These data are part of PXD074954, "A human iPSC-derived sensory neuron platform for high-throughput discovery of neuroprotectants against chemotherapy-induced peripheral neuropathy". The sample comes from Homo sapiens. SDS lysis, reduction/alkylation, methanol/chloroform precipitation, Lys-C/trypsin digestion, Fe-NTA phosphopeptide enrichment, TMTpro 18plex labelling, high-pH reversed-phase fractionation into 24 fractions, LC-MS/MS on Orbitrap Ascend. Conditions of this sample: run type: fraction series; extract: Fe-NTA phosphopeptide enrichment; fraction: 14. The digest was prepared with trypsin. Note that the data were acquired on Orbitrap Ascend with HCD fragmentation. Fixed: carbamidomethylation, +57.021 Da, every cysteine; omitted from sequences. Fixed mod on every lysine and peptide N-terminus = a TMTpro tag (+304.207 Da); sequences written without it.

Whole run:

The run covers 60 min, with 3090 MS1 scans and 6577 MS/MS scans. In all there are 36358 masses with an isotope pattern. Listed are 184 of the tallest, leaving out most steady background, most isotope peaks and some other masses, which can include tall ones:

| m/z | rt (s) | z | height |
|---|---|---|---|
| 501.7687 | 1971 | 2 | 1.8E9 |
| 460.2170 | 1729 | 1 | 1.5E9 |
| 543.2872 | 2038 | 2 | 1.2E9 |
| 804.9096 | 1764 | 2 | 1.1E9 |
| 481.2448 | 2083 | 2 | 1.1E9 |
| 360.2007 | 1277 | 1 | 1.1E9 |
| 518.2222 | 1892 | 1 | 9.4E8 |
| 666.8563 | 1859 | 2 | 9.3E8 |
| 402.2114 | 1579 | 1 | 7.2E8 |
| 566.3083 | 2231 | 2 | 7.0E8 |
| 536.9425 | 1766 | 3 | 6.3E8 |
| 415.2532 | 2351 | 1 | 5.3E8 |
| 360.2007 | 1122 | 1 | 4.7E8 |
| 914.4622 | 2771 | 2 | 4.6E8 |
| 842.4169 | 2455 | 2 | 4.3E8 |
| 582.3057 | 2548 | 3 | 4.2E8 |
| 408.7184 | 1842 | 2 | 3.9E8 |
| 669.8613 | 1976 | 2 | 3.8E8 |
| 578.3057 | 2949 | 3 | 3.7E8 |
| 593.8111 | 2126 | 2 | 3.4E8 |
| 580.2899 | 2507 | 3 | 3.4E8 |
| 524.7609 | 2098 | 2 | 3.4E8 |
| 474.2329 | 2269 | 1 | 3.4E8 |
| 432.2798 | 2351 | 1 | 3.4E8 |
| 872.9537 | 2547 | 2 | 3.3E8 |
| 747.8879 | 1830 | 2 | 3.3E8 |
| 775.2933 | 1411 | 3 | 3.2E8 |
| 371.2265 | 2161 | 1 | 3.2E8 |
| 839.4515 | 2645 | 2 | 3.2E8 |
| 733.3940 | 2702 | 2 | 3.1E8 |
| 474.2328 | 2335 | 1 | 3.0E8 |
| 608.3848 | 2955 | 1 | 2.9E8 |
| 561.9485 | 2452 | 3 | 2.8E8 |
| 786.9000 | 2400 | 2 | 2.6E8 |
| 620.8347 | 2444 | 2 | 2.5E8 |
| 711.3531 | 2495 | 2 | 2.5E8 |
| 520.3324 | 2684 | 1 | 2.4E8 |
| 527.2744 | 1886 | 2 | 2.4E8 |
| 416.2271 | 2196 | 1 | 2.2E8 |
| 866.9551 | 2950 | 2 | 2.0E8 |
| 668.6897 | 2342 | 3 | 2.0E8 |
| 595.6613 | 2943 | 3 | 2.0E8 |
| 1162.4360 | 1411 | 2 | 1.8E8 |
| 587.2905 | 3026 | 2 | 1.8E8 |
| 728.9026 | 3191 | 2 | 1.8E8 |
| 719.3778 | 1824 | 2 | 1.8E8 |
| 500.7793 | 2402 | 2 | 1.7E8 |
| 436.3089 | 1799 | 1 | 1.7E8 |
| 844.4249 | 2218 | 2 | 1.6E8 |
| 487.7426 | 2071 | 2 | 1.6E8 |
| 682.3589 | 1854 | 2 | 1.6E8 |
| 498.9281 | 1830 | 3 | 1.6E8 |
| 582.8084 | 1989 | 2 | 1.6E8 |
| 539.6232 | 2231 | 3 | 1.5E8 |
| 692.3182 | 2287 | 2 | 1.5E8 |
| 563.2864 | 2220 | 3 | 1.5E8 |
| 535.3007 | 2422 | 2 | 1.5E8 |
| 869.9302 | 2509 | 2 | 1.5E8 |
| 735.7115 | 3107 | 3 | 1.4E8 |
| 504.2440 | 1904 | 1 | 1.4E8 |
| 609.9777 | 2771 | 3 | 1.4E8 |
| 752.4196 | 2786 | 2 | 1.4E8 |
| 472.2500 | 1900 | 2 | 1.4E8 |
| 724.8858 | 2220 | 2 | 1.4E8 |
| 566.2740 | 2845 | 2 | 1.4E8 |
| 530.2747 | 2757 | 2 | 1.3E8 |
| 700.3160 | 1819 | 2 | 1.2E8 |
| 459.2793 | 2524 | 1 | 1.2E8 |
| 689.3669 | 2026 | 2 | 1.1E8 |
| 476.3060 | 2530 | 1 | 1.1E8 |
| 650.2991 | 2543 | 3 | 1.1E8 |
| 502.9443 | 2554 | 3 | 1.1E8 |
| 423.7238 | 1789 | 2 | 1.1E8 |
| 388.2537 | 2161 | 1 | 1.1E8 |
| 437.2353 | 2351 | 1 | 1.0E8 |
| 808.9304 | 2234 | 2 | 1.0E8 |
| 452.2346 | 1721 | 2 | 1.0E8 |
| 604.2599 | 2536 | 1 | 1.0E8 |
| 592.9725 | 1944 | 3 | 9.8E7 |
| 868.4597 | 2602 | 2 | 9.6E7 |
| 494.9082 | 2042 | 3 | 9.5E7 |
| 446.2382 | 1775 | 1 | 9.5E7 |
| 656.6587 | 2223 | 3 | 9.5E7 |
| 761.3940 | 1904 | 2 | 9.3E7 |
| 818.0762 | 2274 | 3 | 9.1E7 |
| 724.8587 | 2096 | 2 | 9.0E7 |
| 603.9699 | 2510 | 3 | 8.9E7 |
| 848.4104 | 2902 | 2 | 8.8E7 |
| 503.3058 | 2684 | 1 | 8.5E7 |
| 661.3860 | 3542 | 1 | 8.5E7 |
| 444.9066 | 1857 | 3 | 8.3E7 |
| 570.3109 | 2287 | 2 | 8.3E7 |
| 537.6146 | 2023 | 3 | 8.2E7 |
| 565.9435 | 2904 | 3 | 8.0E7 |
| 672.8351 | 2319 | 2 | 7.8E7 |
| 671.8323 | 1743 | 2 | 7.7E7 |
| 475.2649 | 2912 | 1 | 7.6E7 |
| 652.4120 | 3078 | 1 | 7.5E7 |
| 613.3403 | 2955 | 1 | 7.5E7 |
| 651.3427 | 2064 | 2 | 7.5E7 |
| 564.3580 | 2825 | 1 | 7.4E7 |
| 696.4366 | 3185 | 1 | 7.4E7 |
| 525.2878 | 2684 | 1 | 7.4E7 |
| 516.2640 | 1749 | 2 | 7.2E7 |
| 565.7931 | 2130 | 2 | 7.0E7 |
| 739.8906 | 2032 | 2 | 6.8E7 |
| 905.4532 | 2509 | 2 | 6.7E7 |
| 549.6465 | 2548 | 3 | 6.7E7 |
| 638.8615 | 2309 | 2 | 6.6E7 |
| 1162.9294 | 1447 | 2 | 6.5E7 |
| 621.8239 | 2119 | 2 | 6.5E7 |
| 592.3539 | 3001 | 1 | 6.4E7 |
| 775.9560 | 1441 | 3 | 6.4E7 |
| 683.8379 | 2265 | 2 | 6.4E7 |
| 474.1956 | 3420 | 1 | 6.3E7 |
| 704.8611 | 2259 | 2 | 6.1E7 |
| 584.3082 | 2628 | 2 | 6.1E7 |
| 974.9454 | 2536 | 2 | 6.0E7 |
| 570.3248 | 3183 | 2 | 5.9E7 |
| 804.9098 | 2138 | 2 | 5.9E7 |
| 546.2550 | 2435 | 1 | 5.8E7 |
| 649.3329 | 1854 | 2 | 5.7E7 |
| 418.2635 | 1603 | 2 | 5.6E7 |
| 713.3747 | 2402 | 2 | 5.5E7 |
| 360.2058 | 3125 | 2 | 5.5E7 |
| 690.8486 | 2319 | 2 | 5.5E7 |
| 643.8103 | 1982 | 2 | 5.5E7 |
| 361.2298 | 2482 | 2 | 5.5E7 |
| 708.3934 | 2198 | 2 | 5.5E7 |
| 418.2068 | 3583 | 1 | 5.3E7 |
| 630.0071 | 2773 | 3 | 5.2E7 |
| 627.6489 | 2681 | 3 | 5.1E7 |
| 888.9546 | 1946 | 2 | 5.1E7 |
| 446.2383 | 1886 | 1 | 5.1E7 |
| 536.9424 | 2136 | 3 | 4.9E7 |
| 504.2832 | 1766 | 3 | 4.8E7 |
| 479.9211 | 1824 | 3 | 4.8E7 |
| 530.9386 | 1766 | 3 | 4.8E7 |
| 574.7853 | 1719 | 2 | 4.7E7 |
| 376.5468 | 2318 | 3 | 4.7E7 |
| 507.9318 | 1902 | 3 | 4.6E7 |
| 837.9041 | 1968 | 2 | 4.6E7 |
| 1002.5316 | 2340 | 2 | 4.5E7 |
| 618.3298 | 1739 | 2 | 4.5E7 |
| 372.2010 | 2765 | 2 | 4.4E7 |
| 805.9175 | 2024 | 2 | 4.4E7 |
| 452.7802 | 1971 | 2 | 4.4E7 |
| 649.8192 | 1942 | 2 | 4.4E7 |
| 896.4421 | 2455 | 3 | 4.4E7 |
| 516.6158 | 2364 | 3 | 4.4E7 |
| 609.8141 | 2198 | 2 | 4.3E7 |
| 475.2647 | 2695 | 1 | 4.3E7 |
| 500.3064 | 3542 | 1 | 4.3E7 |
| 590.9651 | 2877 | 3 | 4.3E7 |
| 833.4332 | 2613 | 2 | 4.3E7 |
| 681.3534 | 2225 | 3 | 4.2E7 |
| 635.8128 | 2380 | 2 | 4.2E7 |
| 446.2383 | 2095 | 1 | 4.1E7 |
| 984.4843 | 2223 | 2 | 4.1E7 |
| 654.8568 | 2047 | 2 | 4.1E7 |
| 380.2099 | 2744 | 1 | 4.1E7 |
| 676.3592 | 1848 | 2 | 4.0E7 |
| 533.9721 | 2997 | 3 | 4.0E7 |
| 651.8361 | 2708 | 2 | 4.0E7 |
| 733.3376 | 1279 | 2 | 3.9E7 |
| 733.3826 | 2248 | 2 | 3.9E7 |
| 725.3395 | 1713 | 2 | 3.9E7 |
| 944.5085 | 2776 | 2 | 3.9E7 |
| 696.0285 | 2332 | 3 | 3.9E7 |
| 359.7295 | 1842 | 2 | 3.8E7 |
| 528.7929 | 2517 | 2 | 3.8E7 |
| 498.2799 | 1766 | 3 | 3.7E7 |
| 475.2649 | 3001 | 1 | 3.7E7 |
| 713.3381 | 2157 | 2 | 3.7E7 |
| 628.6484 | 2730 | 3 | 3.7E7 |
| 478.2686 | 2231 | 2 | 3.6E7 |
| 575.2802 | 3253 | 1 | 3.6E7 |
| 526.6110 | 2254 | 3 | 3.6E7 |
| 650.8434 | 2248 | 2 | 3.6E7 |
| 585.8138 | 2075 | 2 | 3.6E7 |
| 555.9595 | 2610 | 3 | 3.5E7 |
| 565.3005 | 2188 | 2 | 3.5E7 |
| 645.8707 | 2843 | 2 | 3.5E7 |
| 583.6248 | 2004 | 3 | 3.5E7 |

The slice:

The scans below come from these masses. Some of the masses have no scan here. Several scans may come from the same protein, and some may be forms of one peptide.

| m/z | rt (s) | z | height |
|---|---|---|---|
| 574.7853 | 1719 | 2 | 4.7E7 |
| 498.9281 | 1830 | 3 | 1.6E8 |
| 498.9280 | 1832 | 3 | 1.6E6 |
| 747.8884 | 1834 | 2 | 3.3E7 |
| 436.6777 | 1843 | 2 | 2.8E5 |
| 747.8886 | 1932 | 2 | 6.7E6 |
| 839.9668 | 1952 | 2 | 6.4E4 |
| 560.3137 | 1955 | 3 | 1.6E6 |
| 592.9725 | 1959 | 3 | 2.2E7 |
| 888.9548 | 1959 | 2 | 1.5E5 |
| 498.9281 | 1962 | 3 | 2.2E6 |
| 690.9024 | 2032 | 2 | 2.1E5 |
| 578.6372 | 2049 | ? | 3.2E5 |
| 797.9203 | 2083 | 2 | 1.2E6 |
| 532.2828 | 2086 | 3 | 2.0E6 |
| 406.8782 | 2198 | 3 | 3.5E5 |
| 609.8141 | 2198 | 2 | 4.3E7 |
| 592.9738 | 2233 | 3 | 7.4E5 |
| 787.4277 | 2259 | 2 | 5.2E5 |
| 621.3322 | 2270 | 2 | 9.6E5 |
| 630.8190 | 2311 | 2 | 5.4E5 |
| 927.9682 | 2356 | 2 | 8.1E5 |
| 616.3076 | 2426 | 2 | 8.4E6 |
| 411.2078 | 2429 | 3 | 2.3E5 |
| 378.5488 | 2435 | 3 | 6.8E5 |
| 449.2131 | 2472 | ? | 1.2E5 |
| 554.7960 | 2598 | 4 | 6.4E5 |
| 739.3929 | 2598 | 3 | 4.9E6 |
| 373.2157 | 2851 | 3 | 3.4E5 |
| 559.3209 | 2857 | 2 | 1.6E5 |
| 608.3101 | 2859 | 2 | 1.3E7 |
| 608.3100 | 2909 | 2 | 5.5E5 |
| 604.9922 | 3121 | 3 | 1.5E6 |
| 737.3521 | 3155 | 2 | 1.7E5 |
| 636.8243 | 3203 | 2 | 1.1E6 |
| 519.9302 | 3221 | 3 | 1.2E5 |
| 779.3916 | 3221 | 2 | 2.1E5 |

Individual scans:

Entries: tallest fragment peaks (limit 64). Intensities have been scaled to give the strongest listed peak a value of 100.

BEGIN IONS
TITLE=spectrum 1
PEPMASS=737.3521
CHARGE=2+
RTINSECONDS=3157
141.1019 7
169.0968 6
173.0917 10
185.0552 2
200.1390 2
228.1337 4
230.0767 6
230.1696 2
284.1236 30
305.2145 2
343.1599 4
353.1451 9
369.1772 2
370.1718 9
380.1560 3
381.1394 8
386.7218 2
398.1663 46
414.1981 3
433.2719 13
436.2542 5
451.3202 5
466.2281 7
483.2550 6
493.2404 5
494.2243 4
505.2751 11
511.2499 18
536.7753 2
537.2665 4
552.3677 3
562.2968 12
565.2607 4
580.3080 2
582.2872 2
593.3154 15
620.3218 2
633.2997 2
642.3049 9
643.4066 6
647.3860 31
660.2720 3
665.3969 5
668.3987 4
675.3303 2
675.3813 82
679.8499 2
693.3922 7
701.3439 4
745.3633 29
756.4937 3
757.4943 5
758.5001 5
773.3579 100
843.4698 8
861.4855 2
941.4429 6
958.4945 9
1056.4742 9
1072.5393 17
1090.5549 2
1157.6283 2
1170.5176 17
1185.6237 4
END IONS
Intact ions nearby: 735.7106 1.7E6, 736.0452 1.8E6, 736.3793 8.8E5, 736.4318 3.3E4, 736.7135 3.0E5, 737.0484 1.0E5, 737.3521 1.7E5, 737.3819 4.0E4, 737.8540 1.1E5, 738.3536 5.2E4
Fragment matches:
701.3439	y7
436.2542	b1
660.2720	b3
773.3579	b4
941.4429	b6
1056.4742	b7
1170.5176	b8
173.0917	y2-18
505.2751	b2-98
562.2968	b3-98
675.3813	b4-98
843.4698	b6-98
958.4945	b7-98
1072.5393	b8-98
1185.6237	b9-98
745.3633	a4
141.1019	int PA-28
169.0968	int PA
200.1390	int NL-28
228.1337	int NL
230.0767	int DN
284.1236	int PAD
343.1599	int DNL
398.1663	int PADN
414.1981	int ADNL
511.2499	int PADNL
582.2872	int PADNLA
305.2145	tag ion
Peptide call: MS[Phospho]GLPADNLAT, probability 99%
From: Pituitary adenylate cyclase-activating polypeptide type I receptor (ADCYAP1R1, P41586)

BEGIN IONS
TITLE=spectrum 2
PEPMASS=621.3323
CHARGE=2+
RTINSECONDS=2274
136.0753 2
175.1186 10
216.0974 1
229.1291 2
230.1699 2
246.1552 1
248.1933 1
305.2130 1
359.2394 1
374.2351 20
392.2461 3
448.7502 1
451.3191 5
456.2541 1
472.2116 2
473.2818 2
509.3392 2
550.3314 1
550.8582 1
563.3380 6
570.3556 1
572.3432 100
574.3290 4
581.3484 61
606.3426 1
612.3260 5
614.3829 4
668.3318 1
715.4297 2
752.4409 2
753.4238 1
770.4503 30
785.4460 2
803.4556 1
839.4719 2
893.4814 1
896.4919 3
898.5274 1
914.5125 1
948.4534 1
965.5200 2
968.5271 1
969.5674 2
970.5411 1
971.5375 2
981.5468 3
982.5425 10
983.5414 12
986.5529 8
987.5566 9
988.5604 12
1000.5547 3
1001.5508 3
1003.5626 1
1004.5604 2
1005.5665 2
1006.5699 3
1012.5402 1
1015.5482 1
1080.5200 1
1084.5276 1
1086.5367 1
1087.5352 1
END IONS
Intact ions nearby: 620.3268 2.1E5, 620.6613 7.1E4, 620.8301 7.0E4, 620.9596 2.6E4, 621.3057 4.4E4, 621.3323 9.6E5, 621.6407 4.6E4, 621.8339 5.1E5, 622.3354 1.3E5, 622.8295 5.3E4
Fragment matches:
175.1186	y1
246.1552	y2
359.2394	y3
473.2818	y4
574.3290	y5
770.4503	y7
472.2116	b1
668.3318	b3
229.1291	y2-17
456.2541	y4-17
752.4409	y7-18
753.4238	y7-17
570.3556	b3-98
785.4460	b5-98
898.5274	b6-98
969.5674	b7-98
572.3432	parent-98(2+)
612.3260	parent-18(2+)
216.0974	int TN
305.2130	tag ion
Peptide call: S[Phospho]PVTNIAR, probability 99%
From: AP-2 complex subunit mu (AP2M1, Q96CW1)

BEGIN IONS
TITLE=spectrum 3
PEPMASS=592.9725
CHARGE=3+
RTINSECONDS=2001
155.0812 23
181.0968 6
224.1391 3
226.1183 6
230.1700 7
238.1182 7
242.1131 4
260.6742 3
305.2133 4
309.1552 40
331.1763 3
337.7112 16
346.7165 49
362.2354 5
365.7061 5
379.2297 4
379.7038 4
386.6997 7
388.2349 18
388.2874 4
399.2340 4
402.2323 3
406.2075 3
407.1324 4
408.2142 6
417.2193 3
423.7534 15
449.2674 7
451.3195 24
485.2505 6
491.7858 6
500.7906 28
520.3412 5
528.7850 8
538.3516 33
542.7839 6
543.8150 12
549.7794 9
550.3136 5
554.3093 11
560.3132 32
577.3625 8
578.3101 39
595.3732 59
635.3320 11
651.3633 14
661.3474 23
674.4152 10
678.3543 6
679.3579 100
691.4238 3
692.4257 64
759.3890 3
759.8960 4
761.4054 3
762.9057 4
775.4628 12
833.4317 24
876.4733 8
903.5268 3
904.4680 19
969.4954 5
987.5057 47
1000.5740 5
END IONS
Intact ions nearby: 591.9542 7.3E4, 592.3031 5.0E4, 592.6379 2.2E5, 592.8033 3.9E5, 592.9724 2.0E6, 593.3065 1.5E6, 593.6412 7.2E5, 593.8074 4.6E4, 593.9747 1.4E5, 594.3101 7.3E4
Fragment matches:
451.3195	y1
538.3516	y2
595.3732	y3
692.4257	y4
346.7165	y4(2+)
549.7794	y8(2+)
362.2354	b1
449.2674	b2
578.3101	b3
679.3579	b4
833.4317	b6
904.4680	b7
520.3412	y2-18
260.6742	y2-18(2+)
577.3625	y3-18
674.4152	y4-18
337.7112	y4-18(2+)
775.4628	y5-98
388.2349	y5-98(2+)
423.7534	y6-98(2+)
903.5268	y7-98
1000.5740	y8-98
500.7906	y8-98(2+)
661.3474	b4-18
987.5057	b8-98
550.3136	a3
651.3633	a4
876.4733	a7
560.3132	parent-98(3+)
155.0812	int PG
226.1183	int PGA
242.1131	int PGS
407.1324	int PGAT[Phospho]
305.2133	tag ion
Peptide call: GSETPGAT[Phospho]PGSK, probability 99%
From: Splicing factor 3B subunit 1 (SF3B1, O75533)

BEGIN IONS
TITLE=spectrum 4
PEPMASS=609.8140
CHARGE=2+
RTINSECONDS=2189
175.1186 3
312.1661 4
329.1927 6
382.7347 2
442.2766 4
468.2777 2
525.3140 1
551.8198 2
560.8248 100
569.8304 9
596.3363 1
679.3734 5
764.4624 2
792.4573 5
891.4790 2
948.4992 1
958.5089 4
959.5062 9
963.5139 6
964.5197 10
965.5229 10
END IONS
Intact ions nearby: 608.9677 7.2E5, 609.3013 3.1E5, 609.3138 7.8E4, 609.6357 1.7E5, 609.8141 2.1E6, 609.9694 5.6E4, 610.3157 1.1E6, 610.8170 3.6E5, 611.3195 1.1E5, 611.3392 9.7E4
Fragment matches:
175.1186	y1
329.1927	y3
442.2766	y4
468.2777	b1
596.3363	b2
312.1661	y3-17
525.3140	y5-98
679.3734	b3-98
792.4573	b4-98
560.8248	parent-98(2+)
Peptide call: YQT[Phospho]LPGR, probability 99%
From: Pleckstrin homology domain-containing family A member 7 (PLEKHA7, Q6IQ23)

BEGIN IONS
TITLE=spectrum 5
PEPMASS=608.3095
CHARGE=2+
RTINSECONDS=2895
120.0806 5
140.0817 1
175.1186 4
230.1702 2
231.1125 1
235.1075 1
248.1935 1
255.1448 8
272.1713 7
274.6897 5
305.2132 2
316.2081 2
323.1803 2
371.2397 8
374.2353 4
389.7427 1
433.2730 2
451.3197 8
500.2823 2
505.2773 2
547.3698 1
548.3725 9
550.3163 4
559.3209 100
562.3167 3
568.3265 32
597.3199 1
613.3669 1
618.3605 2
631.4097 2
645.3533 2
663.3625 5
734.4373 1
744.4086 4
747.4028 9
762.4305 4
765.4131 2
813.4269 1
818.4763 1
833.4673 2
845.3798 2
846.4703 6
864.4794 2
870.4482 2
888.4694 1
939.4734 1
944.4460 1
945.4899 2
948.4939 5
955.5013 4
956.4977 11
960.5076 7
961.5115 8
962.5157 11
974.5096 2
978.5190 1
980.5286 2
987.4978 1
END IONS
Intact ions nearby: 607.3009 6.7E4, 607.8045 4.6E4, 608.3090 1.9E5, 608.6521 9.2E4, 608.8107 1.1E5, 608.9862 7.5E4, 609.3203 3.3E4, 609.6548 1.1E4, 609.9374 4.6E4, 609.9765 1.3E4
Fragment matches:
175.1186	y1
272.1713	y2
371.2397	y3
500.2823	y4
613.3669	y5
744.4086	y6
845.3798	b4
944.4460	b5
255.1448	y2-17
505.2773	b2-98
618.3605	b3-98
747.4028	b4-98
846.4703	b5-98
559.3209	parent-98(2+)
305.2132	tag ion
Peptide call: S[Phospho]MLEVPR, probability 99%
From: Pleckstrin homology domain-containing family A member 7 (PLEKHA7, Q6IQ23) (or a close relative)

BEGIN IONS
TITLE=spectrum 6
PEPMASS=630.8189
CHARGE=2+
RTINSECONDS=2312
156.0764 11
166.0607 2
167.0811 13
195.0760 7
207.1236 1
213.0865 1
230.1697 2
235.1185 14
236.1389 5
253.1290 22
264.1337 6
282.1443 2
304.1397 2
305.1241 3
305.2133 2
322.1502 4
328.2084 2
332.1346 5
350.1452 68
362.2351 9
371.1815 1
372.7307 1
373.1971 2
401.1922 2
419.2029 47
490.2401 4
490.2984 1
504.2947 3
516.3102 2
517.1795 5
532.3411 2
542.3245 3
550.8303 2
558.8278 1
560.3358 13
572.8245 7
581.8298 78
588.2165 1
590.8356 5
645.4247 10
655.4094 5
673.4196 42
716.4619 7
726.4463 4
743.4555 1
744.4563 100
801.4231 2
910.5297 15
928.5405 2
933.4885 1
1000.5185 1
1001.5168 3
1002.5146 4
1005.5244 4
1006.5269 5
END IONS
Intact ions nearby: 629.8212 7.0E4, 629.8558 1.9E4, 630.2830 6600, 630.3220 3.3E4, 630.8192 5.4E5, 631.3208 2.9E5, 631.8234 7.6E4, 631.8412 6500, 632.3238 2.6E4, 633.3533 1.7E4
Fragment matches:
156.0764	y1
253.1290	y2
517.1795	y4
588.2165	y5
362.2351	b1
560.3358	b3
673.4196	b4
744.4563	b5
235.1185	y2-18
322.1502	y3-98
419.2029	y4-98
490.2401	y5-98
801.4231	y8-98
542.3245	b3-18
655.4094	b4-18
726.4463	b5-18
910.5297	b7-98
532.3411	a3
645.4247	a4
716.4619	a5
581.8298	parent-98(2+)
305.2133	tag ion
Peptide call: GPTLAPS[Phospho]PH, probability 99%
From: Atrophin-1 (ATN1, P54259)

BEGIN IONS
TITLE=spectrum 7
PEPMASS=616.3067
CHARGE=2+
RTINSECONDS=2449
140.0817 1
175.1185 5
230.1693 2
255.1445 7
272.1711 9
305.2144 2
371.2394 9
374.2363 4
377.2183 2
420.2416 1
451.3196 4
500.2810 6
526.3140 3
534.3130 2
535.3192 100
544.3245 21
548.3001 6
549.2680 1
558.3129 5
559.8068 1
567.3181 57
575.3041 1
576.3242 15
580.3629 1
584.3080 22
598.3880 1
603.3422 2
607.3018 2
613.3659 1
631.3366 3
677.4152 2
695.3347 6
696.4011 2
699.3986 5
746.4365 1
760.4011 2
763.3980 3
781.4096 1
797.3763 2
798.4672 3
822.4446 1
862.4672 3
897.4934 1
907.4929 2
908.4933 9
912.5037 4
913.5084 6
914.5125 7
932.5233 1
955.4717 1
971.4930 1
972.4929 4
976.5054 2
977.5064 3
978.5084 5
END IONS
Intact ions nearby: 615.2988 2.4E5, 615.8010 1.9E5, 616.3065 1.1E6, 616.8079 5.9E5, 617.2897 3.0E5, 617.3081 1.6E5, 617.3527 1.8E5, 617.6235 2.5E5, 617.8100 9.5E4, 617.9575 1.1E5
Against scan 5, this peptide measures about 15.99 Da heavier. Recurring here: that scan's y1, y2, y3, y4 and y5. Moved by the same mass: that scan's y6 to 760.4011.
Fragment matches:
175.1185	y1
272.1711	y2
371.2394	y3
500.2810	y4
613.3659	y5
760.4011	y6
255.1445	y2-17
696.4011	y6-64
763.3980	b4-98
797.3763	b4-64
862.4672	b5-98
567.3181	parent-98(2+)
584.3080	parent-64(2+)
607.3018	parent-18(2+)
305.2144	tag ion
Peptide call: S[Phospho]M[Oxidation]LEVPR, probability 99%
From: Pleckstrin homology domain-containing family A member 7 (PLEKHA7, Q6IQ23) (or a close relative)

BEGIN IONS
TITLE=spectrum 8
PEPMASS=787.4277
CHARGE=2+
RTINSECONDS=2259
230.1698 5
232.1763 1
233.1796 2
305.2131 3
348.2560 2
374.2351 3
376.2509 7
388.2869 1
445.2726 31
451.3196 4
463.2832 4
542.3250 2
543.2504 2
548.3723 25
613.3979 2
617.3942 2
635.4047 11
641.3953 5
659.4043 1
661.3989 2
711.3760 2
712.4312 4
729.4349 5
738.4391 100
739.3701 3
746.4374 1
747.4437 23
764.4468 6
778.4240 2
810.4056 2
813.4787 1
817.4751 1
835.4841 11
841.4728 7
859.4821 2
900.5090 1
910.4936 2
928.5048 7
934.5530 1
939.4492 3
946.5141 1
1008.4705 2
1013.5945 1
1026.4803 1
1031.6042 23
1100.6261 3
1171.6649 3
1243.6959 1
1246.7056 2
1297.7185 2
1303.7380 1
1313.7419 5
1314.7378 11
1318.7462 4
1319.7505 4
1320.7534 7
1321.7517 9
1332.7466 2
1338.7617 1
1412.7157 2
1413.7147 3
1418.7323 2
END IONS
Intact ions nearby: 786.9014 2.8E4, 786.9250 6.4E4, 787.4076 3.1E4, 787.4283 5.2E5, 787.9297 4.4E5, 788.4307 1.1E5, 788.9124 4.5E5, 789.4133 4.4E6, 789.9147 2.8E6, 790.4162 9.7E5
Fragment matches:
451.3196	y1
548.3723	y2
635.4047	y3
764.4468	y4
835.4841	y5
934.5530	y6
1031.6042	y7
376.2509	b1
543.2504	b2
739.3701	b4
810.4056	b5
939.4492	b6
1026.4803	b7
617.3942	y3-18
746.4374	y4-18
817.4751	y5-18
1013.5945	y7-18
1100.6261	y8-98
445.2726	b2-98
542.3250	b3-98
641.3953	b4-98
712.4312	b5-98
841.4728	b6-98
928.5048	b7-98
1008.4705	b7-18
348.2560	a1
711.3760	a4
738.4391	parent-98(2+)
778.4240	parent-18(2+)
305.2131	tag ion
Peptide call: AS[Phospho]PVAESPK, probability 99%
From: Polyhomeotic-like protein 1 (PHC1, P78364)

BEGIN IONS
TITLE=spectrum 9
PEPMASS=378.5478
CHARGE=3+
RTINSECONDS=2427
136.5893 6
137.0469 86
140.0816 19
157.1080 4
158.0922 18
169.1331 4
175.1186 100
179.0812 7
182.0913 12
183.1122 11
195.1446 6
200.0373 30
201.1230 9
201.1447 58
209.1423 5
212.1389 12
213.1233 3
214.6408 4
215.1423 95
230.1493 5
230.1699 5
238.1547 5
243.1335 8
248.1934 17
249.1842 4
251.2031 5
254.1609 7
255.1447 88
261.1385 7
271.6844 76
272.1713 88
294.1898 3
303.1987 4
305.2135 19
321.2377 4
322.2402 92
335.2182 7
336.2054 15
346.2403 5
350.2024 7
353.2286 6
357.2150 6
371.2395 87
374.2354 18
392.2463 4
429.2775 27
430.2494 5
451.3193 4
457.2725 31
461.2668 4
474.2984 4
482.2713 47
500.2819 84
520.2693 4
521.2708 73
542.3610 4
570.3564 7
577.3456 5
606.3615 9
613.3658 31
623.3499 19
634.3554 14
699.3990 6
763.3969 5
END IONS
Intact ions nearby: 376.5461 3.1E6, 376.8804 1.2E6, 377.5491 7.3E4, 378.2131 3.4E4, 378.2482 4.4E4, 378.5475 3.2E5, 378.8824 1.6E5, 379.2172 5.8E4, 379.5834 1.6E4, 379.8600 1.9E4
Against scan 7, the neutral mass is about 97.98 Da lighter. Recurring here: that scan's y1, y2, y3, y4 and y5.
Fragment matches:
175.1186	y1
272.1713	y2
136.5893	y2(2+)
371.2395	y3
500.2819	y4
613.3658	y5
374.2354	b1
521.2708	b2
634.3554	b3
763.3969	b4
157.1080	y1-18
158.0922	y1-17
254.1609	y2-18
255.1447	y2-17
353.2286	y3-18
482.2713	y4-18
457.2725	b2-64
570.3564	b3-64
699.3990	b4-64
346.2403	a1
606.3615	a3
357.2150	parent-64(3+)
243.1335	int LE
305.2135	tag ion
Peptide call: S[Dehydrated]M[Oxidation]LEVPR, probability 90%
From: Pleckstrin homology domain-containing family A member 7 (PLEKHA7, Q6IQ23) (or a close relative)

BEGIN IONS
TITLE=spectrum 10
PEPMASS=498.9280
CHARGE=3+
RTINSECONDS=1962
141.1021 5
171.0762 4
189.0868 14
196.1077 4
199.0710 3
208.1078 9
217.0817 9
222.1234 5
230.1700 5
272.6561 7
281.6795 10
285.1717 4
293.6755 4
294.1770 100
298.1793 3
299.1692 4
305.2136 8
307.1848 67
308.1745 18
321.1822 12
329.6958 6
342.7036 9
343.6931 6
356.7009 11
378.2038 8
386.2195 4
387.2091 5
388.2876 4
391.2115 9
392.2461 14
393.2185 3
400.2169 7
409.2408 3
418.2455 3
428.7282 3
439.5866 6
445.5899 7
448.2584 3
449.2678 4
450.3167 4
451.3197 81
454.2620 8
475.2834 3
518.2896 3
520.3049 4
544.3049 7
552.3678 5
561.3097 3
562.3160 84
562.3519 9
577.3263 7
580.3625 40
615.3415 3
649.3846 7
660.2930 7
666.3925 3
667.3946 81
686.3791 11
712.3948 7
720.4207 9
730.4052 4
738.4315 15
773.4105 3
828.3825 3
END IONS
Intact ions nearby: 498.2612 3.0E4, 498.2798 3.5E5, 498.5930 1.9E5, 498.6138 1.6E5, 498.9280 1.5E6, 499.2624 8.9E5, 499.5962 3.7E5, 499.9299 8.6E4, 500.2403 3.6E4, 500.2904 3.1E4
Fragment matches:
451.3197	y1
580.3625	y2
667.3946	y3
738.4315	y4
418.2455	y5(2+)
392.2461	b1
660.2930	b3
828.3825	b5
562.3519	y2-18
281.6795	y2-18(2+)
649.3846	y3-18
720.4207	y4-18
409.2408	y5-18(2+)
475.2834	b2-18
562.3160	b3-98
730.4052	b5-98
189.0868	int SE-28
199.0710	int SE-18
217.0817	int SE
305.2136	tag ion
Peptide call: STS[Phospho]PASEK, probability 70% / ST[Phospho]SPASEK, probability 25%
The site of the modification is ambiguous.
From: MYND-type zinc finger-containing chromatin reader ZMYND8 (ZMYND8, Q9ULU4)

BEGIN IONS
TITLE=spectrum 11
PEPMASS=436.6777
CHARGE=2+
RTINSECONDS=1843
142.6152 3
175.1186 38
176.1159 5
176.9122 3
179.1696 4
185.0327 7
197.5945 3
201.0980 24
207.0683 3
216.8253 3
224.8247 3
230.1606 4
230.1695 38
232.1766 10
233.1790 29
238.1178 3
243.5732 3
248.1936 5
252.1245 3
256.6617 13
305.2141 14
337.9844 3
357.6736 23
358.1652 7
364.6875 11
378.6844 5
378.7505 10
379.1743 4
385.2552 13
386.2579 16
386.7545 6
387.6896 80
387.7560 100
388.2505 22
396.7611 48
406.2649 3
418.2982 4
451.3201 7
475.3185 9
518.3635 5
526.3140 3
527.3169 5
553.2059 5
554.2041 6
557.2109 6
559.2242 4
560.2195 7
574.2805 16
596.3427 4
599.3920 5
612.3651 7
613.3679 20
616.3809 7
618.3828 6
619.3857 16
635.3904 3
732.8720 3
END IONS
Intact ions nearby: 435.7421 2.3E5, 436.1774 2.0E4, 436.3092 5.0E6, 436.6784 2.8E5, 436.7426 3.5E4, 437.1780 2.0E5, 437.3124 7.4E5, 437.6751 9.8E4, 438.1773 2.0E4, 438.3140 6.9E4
Fragment matches: nothing assigned
Peptide call: no reliable match

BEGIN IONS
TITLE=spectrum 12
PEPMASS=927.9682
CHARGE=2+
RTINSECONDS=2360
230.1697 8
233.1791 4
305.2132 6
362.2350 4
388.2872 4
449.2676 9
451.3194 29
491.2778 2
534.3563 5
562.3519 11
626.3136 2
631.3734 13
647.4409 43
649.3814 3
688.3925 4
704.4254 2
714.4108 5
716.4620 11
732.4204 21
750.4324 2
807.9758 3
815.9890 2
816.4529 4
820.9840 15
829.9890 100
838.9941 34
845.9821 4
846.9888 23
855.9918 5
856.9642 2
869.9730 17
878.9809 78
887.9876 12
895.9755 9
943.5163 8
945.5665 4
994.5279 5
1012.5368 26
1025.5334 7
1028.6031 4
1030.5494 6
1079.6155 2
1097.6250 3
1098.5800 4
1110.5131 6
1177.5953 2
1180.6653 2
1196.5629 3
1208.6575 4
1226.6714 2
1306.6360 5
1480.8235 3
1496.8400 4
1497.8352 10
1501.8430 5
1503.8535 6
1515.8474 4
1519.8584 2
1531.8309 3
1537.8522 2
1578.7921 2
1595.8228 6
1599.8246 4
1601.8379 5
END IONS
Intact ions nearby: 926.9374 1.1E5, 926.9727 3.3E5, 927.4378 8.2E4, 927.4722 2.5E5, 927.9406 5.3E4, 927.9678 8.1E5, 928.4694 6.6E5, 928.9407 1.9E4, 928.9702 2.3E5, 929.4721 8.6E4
Fragment matches:
451.3194	y1
647.4409	y3
1025.5334	y6
362.2350	b1
449.2676	b2
562.3519	b3
649.3814	b4
716.4620	y4-98
631.3734	b4-18
732.4204	b5-98
943.5163	b7-98
1110.5131	b8-98
1306.6360	b10-98
534.3563	a3
878.9809	parent-98(2+)
305.2132	tag ion
Peptide call: GSIST[Phospho]PNS[Phospho]PVK, probability 50% / GSIS[Phospho]TPNS[Phospho]PVK, probability 45%
The site of the modification is ambiguous.
From: Tetratricopeptide repeat protein 28 (TTC28, Q96AY4)

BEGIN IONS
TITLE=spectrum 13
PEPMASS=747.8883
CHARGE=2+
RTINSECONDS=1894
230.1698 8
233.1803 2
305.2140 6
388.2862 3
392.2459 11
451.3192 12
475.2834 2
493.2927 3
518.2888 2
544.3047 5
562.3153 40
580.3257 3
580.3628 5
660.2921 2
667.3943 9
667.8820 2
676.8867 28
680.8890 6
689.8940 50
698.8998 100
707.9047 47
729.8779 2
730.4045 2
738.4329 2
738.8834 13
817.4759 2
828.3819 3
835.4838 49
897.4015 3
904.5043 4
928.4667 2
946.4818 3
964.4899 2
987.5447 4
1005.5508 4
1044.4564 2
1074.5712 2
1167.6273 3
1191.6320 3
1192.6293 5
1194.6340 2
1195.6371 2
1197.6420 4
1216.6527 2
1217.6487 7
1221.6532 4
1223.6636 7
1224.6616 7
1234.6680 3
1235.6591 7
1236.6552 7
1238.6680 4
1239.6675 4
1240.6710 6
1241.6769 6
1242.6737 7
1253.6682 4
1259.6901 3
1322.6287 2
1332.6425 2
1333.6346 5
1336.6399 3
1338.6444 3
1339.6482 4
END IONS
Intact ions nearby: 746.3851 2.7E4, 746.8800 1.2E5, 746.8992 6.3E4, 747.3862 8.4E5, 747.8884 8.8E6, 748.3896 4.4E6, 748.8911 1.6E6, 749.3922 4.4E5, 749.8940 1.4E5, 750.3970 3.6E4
Fragment matches:
451.3192	y1
580.3628	y2
667.3943	y3
738.4329	y4
835.4838	y5
392.2459	b1
493.2927	b2
660.2921	b3
828.3819	b5
1044.4564	b7
817.4759	y5-18
904.5043	y6-98
1005.5508	y7-98
475.2834	b2-18
562.3153	b3-98
730.4045	b5-98
897.4015	b6-18
946.4818	b7-98
698.8998	parent-98(2+)
738.8834	parent-18(2+)
305.2140	tag ion
Peptide call: STS[Phospho]PASEK, probability 99%
From: MYND-type zinc finger-containing chromatin reader ZMYND8 (ZMYND8, Q9ULU4)

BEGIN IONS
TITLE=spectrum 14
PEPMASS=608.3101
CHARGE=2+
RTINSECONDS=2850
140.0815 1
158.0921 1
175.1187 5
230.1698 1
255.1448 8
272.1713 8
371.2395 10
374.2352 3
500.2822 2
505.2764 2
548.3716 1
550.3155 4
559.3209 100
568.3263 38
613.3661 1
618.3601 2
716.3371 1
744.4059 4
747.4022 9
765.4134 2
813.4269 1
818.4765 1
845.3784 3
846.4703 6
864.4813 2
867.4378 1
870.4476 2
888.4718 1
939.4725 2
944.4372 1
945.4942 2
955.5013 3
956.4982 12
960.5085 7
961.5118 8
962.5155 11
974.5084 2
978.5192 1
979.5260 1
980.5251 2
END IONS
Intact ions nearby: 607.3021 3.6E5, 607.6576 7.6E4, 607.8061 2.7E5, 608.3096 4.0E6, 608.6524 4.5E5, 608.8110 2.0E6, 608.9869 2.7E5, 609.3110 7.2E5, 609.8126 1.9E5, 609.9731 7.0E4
The same precursor as scan 5. Recurring here: scan 5's b4, y1, y2, y3, y4, y5 and y6.
Fragment matches:
175.1187	y1
272.1713	y2
371.2395	y3
500.2822	y4
613.3661	y5
744.4059	y6
716.3371	b3
845.3784	b4
158.0921	y1-17
255.1448	y2-17
505.2764	b2-98
618.3601	b3-98
747.4022	b4-98
846.4703	b5-98
559.3209	parent-98(2+)
Peptide call: S[Phospho]MLEVPR, probability 99%
From: Pleckstrin homology domain-containing family A member 7 (PLEKHA7, Q6IQ23) (or a close relative)

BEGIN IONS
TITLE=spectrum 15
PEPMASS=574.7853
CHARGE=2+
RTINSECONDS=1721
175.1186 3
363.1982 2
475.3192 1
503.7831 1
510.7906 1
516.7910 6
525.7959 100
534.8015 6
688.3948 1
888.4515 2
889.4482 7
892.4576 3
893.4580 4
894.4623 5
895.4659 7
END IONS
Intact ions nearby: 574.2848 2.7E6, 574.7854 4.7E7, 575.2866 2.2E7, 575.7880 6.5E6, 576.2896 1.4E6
Fragment matches:
175.1186	y1
363.1982	y3
475.3192	b2
688.3948	b5-98
525.7959	parent-98(2+)
Peptide call: GLSGS[Phospho]TSR, probability 45% / GLS[Phospho]GSTSR, probability 40%
The site of the modification is ambiguous.
From: Pleckstrin homology domain-containing family A member 7 (PLEKHA7, Q6IQ23)

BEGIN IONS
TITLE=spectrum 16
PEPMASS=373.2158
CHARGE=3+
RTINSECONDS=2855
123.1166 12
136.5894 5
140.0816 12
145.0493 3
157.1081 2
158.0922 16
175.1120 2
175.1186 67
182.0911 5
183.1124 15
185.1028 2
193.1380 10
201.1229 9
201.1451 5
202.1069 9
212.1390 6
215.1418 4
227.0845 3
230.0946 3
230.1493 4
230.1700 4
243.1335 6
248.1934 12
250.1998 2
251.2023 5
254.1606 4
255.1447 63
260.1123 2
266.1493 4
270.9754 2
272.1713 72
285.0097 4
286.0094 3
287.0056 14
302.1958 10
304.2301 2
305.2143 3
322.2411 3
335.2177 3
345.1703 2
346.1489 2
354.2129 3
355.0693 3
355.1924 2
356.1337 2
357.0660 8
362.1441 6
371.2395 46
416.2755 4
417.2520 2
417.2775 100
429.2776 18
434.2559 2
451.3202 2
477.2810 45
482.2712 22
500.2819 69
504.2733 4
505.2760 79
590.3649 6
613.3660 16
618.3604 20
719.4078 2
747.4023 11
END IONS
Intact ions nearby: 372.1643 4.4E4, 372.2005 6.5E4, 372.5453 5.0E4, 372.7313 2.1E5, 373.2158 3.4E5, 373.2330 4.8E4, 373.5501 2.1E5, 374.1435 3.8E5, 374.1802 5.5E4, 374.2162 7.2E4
Against scan 9, the neutral mass is about 16.00 Da lighter. The peaks in common include that scan's y1, y2, y2(2+), y3, y4 and y5. Shifted by that mass: scan 9's b2 to 505.2760, b3 to 618.3604, b4 to 747.4023.
Fragment matches:
175.1186	y1
272.1713	y2
136.5894	y2(2+)
371.2395	y3
500.2819	y4
613.3660	y5
505.2760	b2
618.3604	b3
747.4023	b4
157.1081	y1-18
158.0922	y1-17
254.1606	y2-18
255.1447	y2-17
354.2129	y3-17
482.2712	y4-18
477.2810	a2
590.3649	a3
719.4078	a4
243.1335	int LE
305.2143	tag ion
Peptide call: S[Dehydrated]MLEVPR, probability 85% / something unlisted, probability 15%
From: Pleckstrin homology domain-containing family A member 7 (PLEKHA7, Q6IQ23) (or a close relative)

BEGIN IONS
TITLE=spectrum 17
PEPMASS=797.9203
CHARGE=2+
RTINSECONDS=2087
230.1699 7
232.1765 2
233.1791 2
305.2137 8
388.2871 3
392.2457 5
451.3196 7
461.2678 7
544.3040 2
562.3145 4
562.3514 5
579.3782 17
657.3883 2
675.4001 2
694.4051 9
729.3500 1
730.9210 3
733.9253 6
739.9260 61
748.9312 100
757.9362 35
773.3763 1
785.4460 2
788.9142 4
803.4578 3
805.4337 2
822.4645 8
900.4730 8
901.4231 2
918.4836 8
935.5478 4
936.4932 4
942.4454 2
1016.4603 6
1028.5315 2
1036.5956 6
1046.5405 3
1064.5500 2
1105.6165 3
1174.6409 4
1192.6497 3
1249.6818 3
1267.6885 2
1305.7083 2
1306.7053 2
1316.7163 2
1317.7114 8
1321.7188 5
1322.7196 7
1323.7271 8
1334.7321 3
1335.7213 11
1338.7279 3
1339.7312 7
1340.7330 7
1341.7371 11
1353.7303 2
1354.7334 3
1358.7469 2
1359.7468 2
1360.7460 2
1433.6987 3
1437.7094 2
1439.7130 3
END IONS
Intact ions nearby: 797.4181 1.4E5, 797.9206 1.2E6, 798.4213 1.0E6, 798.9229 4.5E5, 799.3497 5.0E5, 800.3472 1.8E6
Fragment matches:
451.3196	y1
579.3782	y2
694.4051	y3
822.4645	y4
935.5478	y5
1036.5956	y6
392.2457	b1
773.3763	b4
1016.4603	b6
562.3514	y2-17
805.4337	y4-17
1105.6165	y7-98
461.2678	b2-98
562.3145	b3-98
675.4001	b4-98
803.4578	b5-98
918.4836	b6-98
1046.5405	b7-98
748.9312	parent-98(2+)
788.9142	parent-18(2+)
305.2137	tag ion
Peptide call: SS[Phospho]TIQDQK, probability 98%
From: Actin-binding protein WASF2 (WASF2, Q9Y6W5)

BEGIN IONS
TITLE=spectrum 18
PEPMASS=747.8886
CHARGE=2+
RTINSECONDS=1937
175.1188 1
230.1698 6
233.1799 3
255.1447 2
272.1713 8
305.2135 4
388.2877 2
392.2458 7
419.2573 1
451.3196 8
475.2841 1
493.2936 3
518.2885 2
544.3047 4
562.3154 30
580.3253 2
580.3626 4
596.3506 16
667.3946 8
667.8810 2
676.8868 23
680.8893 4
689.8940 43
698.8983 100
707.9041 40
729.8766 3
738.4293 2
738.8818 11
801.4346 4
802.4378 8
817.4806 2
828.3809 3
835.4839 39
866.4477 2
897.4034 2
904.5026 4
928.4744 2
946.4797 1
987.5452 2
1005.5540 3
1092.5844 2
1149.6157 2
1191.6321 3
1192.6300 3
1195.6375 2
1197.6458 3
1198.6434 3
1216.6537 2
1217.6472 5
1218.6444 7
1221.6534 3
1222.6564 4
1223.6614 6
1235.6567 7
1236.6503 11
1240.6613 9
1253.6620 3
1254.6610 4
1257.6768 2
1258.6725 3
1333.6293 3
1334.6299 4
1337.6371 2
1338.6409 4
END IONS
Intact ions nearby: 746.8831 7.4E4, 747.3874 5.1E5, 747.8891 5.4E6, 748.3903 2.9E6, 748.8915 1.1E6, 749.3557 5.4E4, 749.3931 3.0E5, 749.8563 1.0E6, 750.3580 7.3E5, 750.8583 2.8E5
Same precursor as scan 13. The peaks in common include that scan's b1, b2, b5, y1, y2, y3, y4 and y5.
Fragment matches:
451.3196	y1
580.3626	y2
667.3946	y3
738.4293	y4
835.4839	y5
392.2458	b1
493.2936	b2
828.3809	b5
817.4806	y5-18
904.5026	y6-98
1005.5540	y7-98
475.2841	b2-18
562.3154	b3-98
897.4034	b6-18
946.4797	b7-98
698.8983	parent-98(2+)
738.8818	parent-18(2+)
305.2135	tag ion
Peptide call: STS[Phospho]PASEK, probability 99%
From: MYND-type zinc finger-containing chromatin reader ZMYND8 (ZMYND8, Q9ULU4)

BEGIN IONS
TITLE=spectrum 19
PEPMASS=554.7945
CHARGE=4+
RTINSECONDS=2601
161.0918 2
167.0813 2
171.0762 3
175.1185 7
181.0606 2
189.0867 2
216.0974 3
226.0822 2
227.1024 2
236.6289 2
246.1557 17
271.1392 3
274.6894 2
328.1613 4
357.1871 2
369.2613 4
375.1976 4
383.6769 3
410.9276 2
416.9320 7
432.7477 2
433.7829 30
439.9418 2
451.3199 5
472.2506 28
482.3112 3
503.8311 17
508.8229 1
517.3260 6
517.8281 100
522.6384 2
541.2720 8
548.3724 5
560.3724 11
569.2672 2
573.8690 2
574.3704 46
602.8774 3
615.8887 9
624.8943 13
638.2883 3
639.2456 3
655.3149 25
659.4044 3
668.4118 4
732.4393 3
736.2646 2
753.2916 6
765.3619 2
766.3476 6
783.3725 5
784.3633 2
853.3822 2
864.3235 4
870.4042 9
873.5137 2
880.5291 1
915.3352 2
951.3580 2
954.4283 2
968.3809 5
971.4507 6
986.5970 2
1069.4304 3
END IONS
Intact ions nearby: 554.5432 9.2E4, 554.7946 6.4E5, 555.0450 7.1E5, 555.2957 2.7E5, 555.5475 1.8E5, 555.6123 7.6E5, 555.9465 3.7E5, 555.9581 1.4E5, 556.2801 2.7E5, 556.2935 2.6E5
Fragment matches:
175.1185	y1
246.1557	y2
375.1976	y3
472.2506	y4
236.6289	y4(2+)
639.2456	y5
753.2916	y6
968.3809	y8
1069.4304	y9
369.2613	b1(2+)
433.7829	b2(2+)
482.3112	b3(2+)
517.8281	b4(2+)
574.3704	b5(2+)
624.8943	b6(2+)
668.4118	b7(2+)
732.4393	b8(2+)
357.1871	y3-18
541.2720	y5-98
271.1392	y5-98(2+)
655.3149	y6-98
736.2646	y6-17
328.1613	y6-98(2+)
783.3725	y7-98
864.3235	y7-17
870.4042	y8-98
951.3580	y8-17
971.4507	y9-98
508.8229	b4-18(2+)
615.8887	b6-18(2+)
659.4044	b7-18(2+)
161.0918	int TS-28
171.0762	int TS-18
189.0867	int TS
216.0974	int SQ
227.1024	int EP
Peptide call: KEPAITSQNS[Phospho]PEAR, probability 99%
From: Transcription elongation factor A protein 1 (TCEA1, P23193)

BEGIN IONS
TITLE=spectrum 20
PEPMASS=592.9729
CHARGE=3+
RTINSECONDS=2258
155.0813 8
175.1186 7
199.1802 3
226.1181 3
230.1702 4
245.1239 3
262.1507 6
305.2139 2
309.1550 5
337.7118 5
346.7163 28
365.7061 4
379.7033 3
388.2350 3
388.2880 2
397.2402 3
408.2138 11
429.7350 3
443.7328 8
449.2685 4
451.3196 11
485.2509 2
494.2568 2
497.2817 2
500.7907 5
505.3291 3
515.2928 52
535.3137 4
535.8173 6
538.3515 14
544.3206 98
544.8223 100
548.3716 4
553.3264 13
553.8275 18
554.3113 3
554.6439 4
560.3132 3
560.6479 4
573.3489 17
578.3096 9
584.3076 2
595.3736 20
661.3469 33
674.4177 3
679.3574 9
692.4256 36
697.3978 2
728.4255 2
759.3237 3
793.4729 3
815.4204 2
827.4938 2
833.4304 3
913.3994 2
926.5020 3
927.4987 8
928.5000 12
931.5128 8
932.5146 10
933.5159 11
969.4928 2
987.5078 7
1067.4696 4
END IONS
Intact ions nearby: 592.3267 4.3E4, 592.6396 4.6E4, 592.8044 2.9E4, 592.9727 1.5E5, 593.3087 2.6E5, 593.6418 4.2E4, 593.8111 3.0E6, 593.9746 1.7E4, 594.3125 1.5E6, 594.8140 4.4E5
The same precursor as scan 3, but 4 min later. A modification may sit on another residue here, which would move the fragments between the two sites. Shared peaks include scan 3's b2, b3, y1, y2, y3, y4 and y4(2+).
Fragment matches:
451.3196	y1
538.3515	y2
595.3736	y3
692.4256	y4
346.7163	y4(2+)
793.4729	y5
397.2402	y5(2+)
449.2685	b2
578.3096	b3
759.3237	b4
913.3994	b6
674.4177	y4-18
337.7118	y4-18(2+)
388.2350	y5-18(2+)
500.7907	y8-18(2+)
661.3469	b4-98
815.4204	b6-98
987.5078	b8-98
1067.4696	b8-18
560.3132	parent-98(3+)
226.1181	int PGA
305.2139	tag ion
560.6479	parent-98(3+)+i
Peptide call: GSET[Phospho]PGATPGSK, probability 99%
From: Splicing factor 3B subunit 1 (SF3B1, O75533)

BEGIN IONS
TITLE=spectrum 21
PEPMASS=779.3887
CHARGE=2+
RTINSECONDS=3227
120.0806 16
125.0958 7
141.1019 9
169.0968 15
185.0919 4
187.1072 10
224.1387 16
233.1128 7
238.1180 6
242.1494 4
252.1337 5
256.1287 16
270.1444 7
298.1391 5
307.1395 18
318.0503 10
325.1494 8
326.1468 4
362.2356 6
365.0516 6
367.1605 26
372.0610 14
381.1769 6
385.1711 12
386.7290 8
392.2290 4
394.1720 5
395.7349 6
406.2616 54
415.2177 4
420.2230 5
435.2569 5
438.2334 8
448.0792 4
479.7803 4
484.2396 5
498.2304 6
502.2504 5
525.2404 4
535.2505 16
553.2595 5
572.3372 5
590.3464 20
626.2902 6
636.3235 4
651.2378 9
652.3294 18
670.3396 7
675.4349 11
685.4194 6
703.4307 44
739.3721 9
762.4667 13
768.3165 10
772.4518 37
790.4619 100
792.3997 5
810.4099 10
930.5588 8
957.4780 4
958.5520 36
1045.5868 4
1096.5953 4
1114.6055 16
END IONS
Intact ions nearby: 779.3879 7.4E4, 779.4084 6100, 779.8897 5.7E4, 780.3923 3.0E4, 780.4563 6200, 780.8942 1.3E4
Fragment matches:
233.1128	y2
768.3165	y7
406.2616	b1
590.3464	b3
703.4307	b4
790.4619	b5
958.5520	b7
1045.5868	b8
415.2177	y4-98
502.2504	y5-98
670.3396	y7-98
572.3372	b3-18
685.4194	b4-18
772.4518	b5-18
1114.6055	b9-98
675.4349	a4
762.4667	a5
930.5588	a7
141.1019	int PA-28
169.0968	int PA
185.0919	int PS
238.1180	int SPA-18
256.1287	int SPA
651.2378	int PASS[Phospho]LD
Peptide call: TPSLSPASS[Phospho]LDV, probability 98%
From: Echinoderm microtubule-associated protein-like 3 (EML3, Q32P44)

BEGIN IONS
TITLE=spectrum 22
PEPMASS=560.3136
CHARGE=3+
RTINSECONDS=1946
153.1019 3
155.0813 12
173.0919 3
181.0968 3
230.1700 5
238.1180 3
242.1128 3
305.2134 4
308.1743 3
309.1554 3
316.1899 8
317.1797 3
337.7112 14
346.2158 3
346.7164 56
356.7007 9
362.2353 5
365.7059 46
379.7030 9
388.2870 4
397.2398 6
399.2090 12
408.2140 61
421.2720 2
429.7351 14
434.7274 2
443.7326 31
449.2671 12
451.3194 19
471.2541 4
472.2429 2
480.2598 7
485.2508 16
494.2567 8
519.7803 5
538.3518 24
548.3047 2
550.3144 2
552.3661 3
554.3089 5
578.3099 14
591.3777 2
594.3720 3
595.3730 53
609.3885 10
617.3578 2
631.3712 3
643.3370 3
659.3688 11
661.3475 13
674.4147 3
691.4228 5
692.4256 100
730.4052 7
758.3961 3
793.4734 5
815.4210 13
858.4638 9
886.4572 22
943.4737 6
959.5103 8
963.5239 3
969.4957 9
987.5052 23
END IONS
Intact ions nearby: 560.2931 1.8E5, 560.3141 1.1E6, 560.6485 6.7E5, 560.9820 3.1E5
Compared with scan 3, the neutral mass is about 97.98 Da lighter. Recurring here: that scan's b1, b2, b3, y1, y2, y3, y4 and y4(2+).
Fragment matches:
451.3194	y1
538.3518	y2
595.3730	y3
692.4256	y4
346.7164	y4(2+)
793.4734	y5
397.2398	y5(2+)
362.2353	b1
449.2671	b2
578.3099	b3
661.3475	b4
758.3961	b5
815.4210	b6
886.4572	b7
987.5052	b8
674.4147	y4-18
337.7112	y4-18(2+)
643.3370	b4-18
969.4957	b8-18
421.2720	a2
550.3144	a3
730.4052	a5
858.4638	a7
959.5103	a8
554.3089	parent-18(3+)
153.1019	int T[Dehydrated]P-28
155.0813	int PG
173.0919	int AT
181.0968	int T[Dehydrated]P
238.1180	int T[Dehydrated]PG
242.1128	int PGS
309.1554	int T[Dehydrated]PGA
305.2134	tag ion
Peptide call: GSET[Dehydrated]PGATPGSK, probability 90%
From: Splicing factor 3B subunit 1 (SF3B1, O75533)

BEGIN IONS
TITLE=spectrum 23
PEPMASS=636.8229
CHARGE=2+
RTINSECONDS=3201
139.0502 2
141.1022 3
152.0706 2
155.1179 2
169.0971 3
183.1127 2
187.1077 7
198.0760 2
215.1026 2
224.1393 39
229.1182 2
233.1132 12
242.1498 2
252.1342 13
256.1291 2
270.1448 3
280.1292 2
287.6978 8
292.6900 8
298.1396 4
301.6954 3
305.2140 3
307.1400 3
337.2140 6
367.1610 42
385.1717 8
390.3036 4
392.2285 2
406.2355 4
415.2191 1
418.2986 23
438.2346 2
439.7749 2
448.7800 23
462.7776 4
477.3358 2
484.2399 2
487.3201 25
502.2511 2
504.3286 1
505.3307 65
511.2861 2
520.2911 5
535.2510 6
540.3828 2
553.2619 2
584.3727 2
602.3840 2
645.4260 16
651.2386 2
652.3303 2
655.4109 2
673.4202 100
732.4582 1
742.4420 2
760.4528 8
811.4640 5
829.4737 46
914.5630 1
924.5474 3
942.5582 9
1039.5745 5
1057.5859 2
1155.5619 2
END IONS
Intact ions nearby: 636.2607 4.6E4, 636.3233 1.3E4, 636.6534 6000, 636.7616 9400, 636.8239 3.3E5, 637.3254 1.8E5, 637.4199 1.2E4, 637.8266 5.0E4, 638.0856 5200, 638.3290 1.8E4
Compared with scan 21, the neutral mass is about 285.13 Da lighter. Recurring here: scan 21's y2. Moved by the same mass: scan 21's b4 to 418.2986 (b1 here), b5 to 505.3307 (b2 here), b7 to 673.4202 (b4 here), b8 to 760.4528 (b5 here).
Fragment matches:
233.1132	y2
418.2986	b1
505.3307	b2
602.3840	b3
673.4202	b4
760.4528	b5
1155.5619	b8
215.1026	y2-18
415.2191	y4-98
502.2511	y5-98
487.3201	b2-18
584.3727	b3-18
655.4109	b4-18
742.4420	b5-18
829.4737	b6-98
942.5582	b7-98
1057.5859	b8-98
390.3036	a1
477.3358	a2
645.4260	a4
732.4582	a5
141.1022	int PA-28
169.0971	int PA
229.1182	int LD
256.1291	int SPA
651.2386	int PASS[Phospho]LD
305.2140	tag ion
Peptide call: LSPASS[Phospho]LDV, probability 99%
From: Echinoderm microtubule-associated protein-like 3 (EML3, Q32P44)

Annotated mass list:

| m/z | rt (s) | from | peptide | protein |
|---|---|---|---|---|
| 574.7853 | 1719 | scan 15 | GLSGS[Phospho]TSR (site uncertain) | PLEKHA7 |
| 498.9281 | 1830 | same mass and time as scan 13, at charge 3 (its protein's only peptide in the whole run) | STS[Phospho]PASEK | ZMYND8 (rests on one peptide) |
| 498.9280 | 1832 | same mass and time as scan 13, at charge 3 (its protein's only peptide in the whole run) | STS[Phospho]PASEK | ZMYND8 (rests on one peptide) |
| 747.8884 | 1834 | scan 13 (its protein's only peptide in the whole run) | STS[Phospho]PASEK | ZMYND8 (rests on one peptide) |
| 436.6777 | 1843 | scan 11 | no label | - |
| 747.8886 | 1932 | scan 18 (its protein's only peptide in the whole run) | STS[Phospho]PASEK | ZMYND8 (rests on one peptide) |
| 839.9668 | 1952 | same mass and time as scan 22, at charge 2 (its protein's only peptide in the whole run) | GSET[Dehydrated]PGATPGSK | SF3B1 (rests on one peptide) |
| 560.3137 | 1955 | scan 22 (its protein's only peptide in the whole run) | GSET[Dehydrated]PGATPGSK | SF3B1 (rests on one peptide) |
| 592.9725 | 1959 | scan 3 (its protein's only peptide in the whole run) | GSETPGAT[Phospho]PGSK | SF3B1 (rests on one peptide) |
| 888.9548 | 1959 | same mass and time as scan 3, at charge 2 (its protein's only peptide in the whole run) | GSETPGAT[Phospho]PGSK | SF3B1 (rests on one peptide) |
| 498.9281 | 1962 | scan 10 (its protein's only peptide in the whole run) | STS[Phospho]PASEK (site uncertain) | ZMYND8 (rests on one peptide) |
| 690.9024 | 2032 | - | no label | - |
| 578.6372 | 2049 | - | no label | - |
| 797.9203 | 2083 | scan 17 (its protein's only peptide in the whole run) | SS[Phospho]TIQDQK | WASF2 (rests on one peptide) |
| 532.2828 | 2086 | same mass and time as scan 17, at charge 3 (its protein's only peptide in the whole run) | SS[Phospho]TIQDQK | WASF2 (rests on one peptide) |
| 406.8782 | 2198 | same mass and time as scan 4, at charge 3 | YQT[Phospho]LPGR | PLEKHA7 |
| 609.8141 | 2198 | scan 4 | YQT[Phospho]LPGR | PLEKHA7 |
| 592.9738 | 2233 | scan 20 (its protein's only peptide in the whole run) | GSET[Phospho]PGATPGSK | SF3B1 (rests on one peptide) |
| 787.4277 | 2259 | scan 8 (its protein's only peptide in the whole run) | AS[Phospho]PVAESPK | PHC1 (rests on one peptide) |
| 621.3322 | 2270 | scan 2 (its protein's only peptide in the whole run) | S[Phospho]PVTNIAR | AP2M1 (rests on one peptide) |
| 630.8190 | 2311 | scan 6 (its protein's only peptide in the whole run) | GPTLAPS[Phospho]PH | ATN1 (rests on one peptide) |
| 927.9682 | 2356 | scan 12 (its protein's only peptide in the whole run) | GSIST[Phospho]PNS[Phospho]PVK (site uncertain) | TTC28 (rests on one peptide) |
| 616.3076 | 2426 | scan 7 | S[Phospho]M[Oxidation]LEVPR | PLEKHA7 (or a close relative) |
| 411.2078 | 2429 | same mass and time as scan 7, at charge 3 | S[Phospho]M[Oxidation]LEVPR | PLEKHA7 (or a close relative) |
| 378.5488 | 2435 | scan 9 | S[Dehydrated]M[Oxidation]LEVPR | PLEKHA7 (or a close relative) |
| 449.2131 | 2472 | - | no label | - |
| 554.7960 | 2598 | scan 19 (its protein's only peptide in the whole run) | KEPAITSQNS[Phospho]PEAR | TCEA1 (rests on one peptide) |
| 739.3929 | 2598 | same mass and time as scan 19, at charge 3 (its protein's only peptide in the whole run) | KEPAITSQNS[Phospho]PEAR | TCEA1 (rests on one peptide) |
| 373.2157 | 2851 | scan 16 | S[Dehydrated]MLEVPR | PLEKHA7 (or a close relative) |
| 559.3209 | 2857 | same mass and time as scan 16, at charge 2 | S[Dehydrated]MLEVPR | PLEKHA7 (or a close relative) |
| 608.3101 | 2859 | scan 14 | S[Phospho]MLEVPR | PLEKHA7 (or a close relative) |
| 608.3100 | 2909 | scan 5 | S[Phospho]MLEVPR | PLEKHA7 (or a close relative) |
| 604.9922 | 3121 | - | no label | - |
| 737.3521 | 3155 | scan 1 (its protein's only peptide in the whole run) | MS[Phospho]GLPADNLAT | ADCYAP1R1 (rests on one peptide) |
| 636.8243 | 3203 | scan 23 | LSPASS[Phospho]LDV | EML3 |
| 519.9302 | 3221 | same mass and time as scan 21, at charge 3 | TPSLSPASS[Phospho]LDV | EML3 |
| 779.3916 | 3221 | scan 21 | TPSLSPASS[Phospho]LDV | EML3 |

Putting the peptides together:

- Scans 4, 5, 7, 9, 14, 15 and 16: 3 peptides of Pleckstrin homology domain-containing family A member 7 (PLEKHA7, Q6IQ23). These scans cover residues 556-562 and 1011-1025 of its 1121 residues. 1 of the peptides could also come from a close relative.
- Scans 21 and 23: 2 peptides of Echinoderm microtubule-associated protein-like 3 (EML3, Q32P44). These scans cover residues 885-896 of its 896 residues.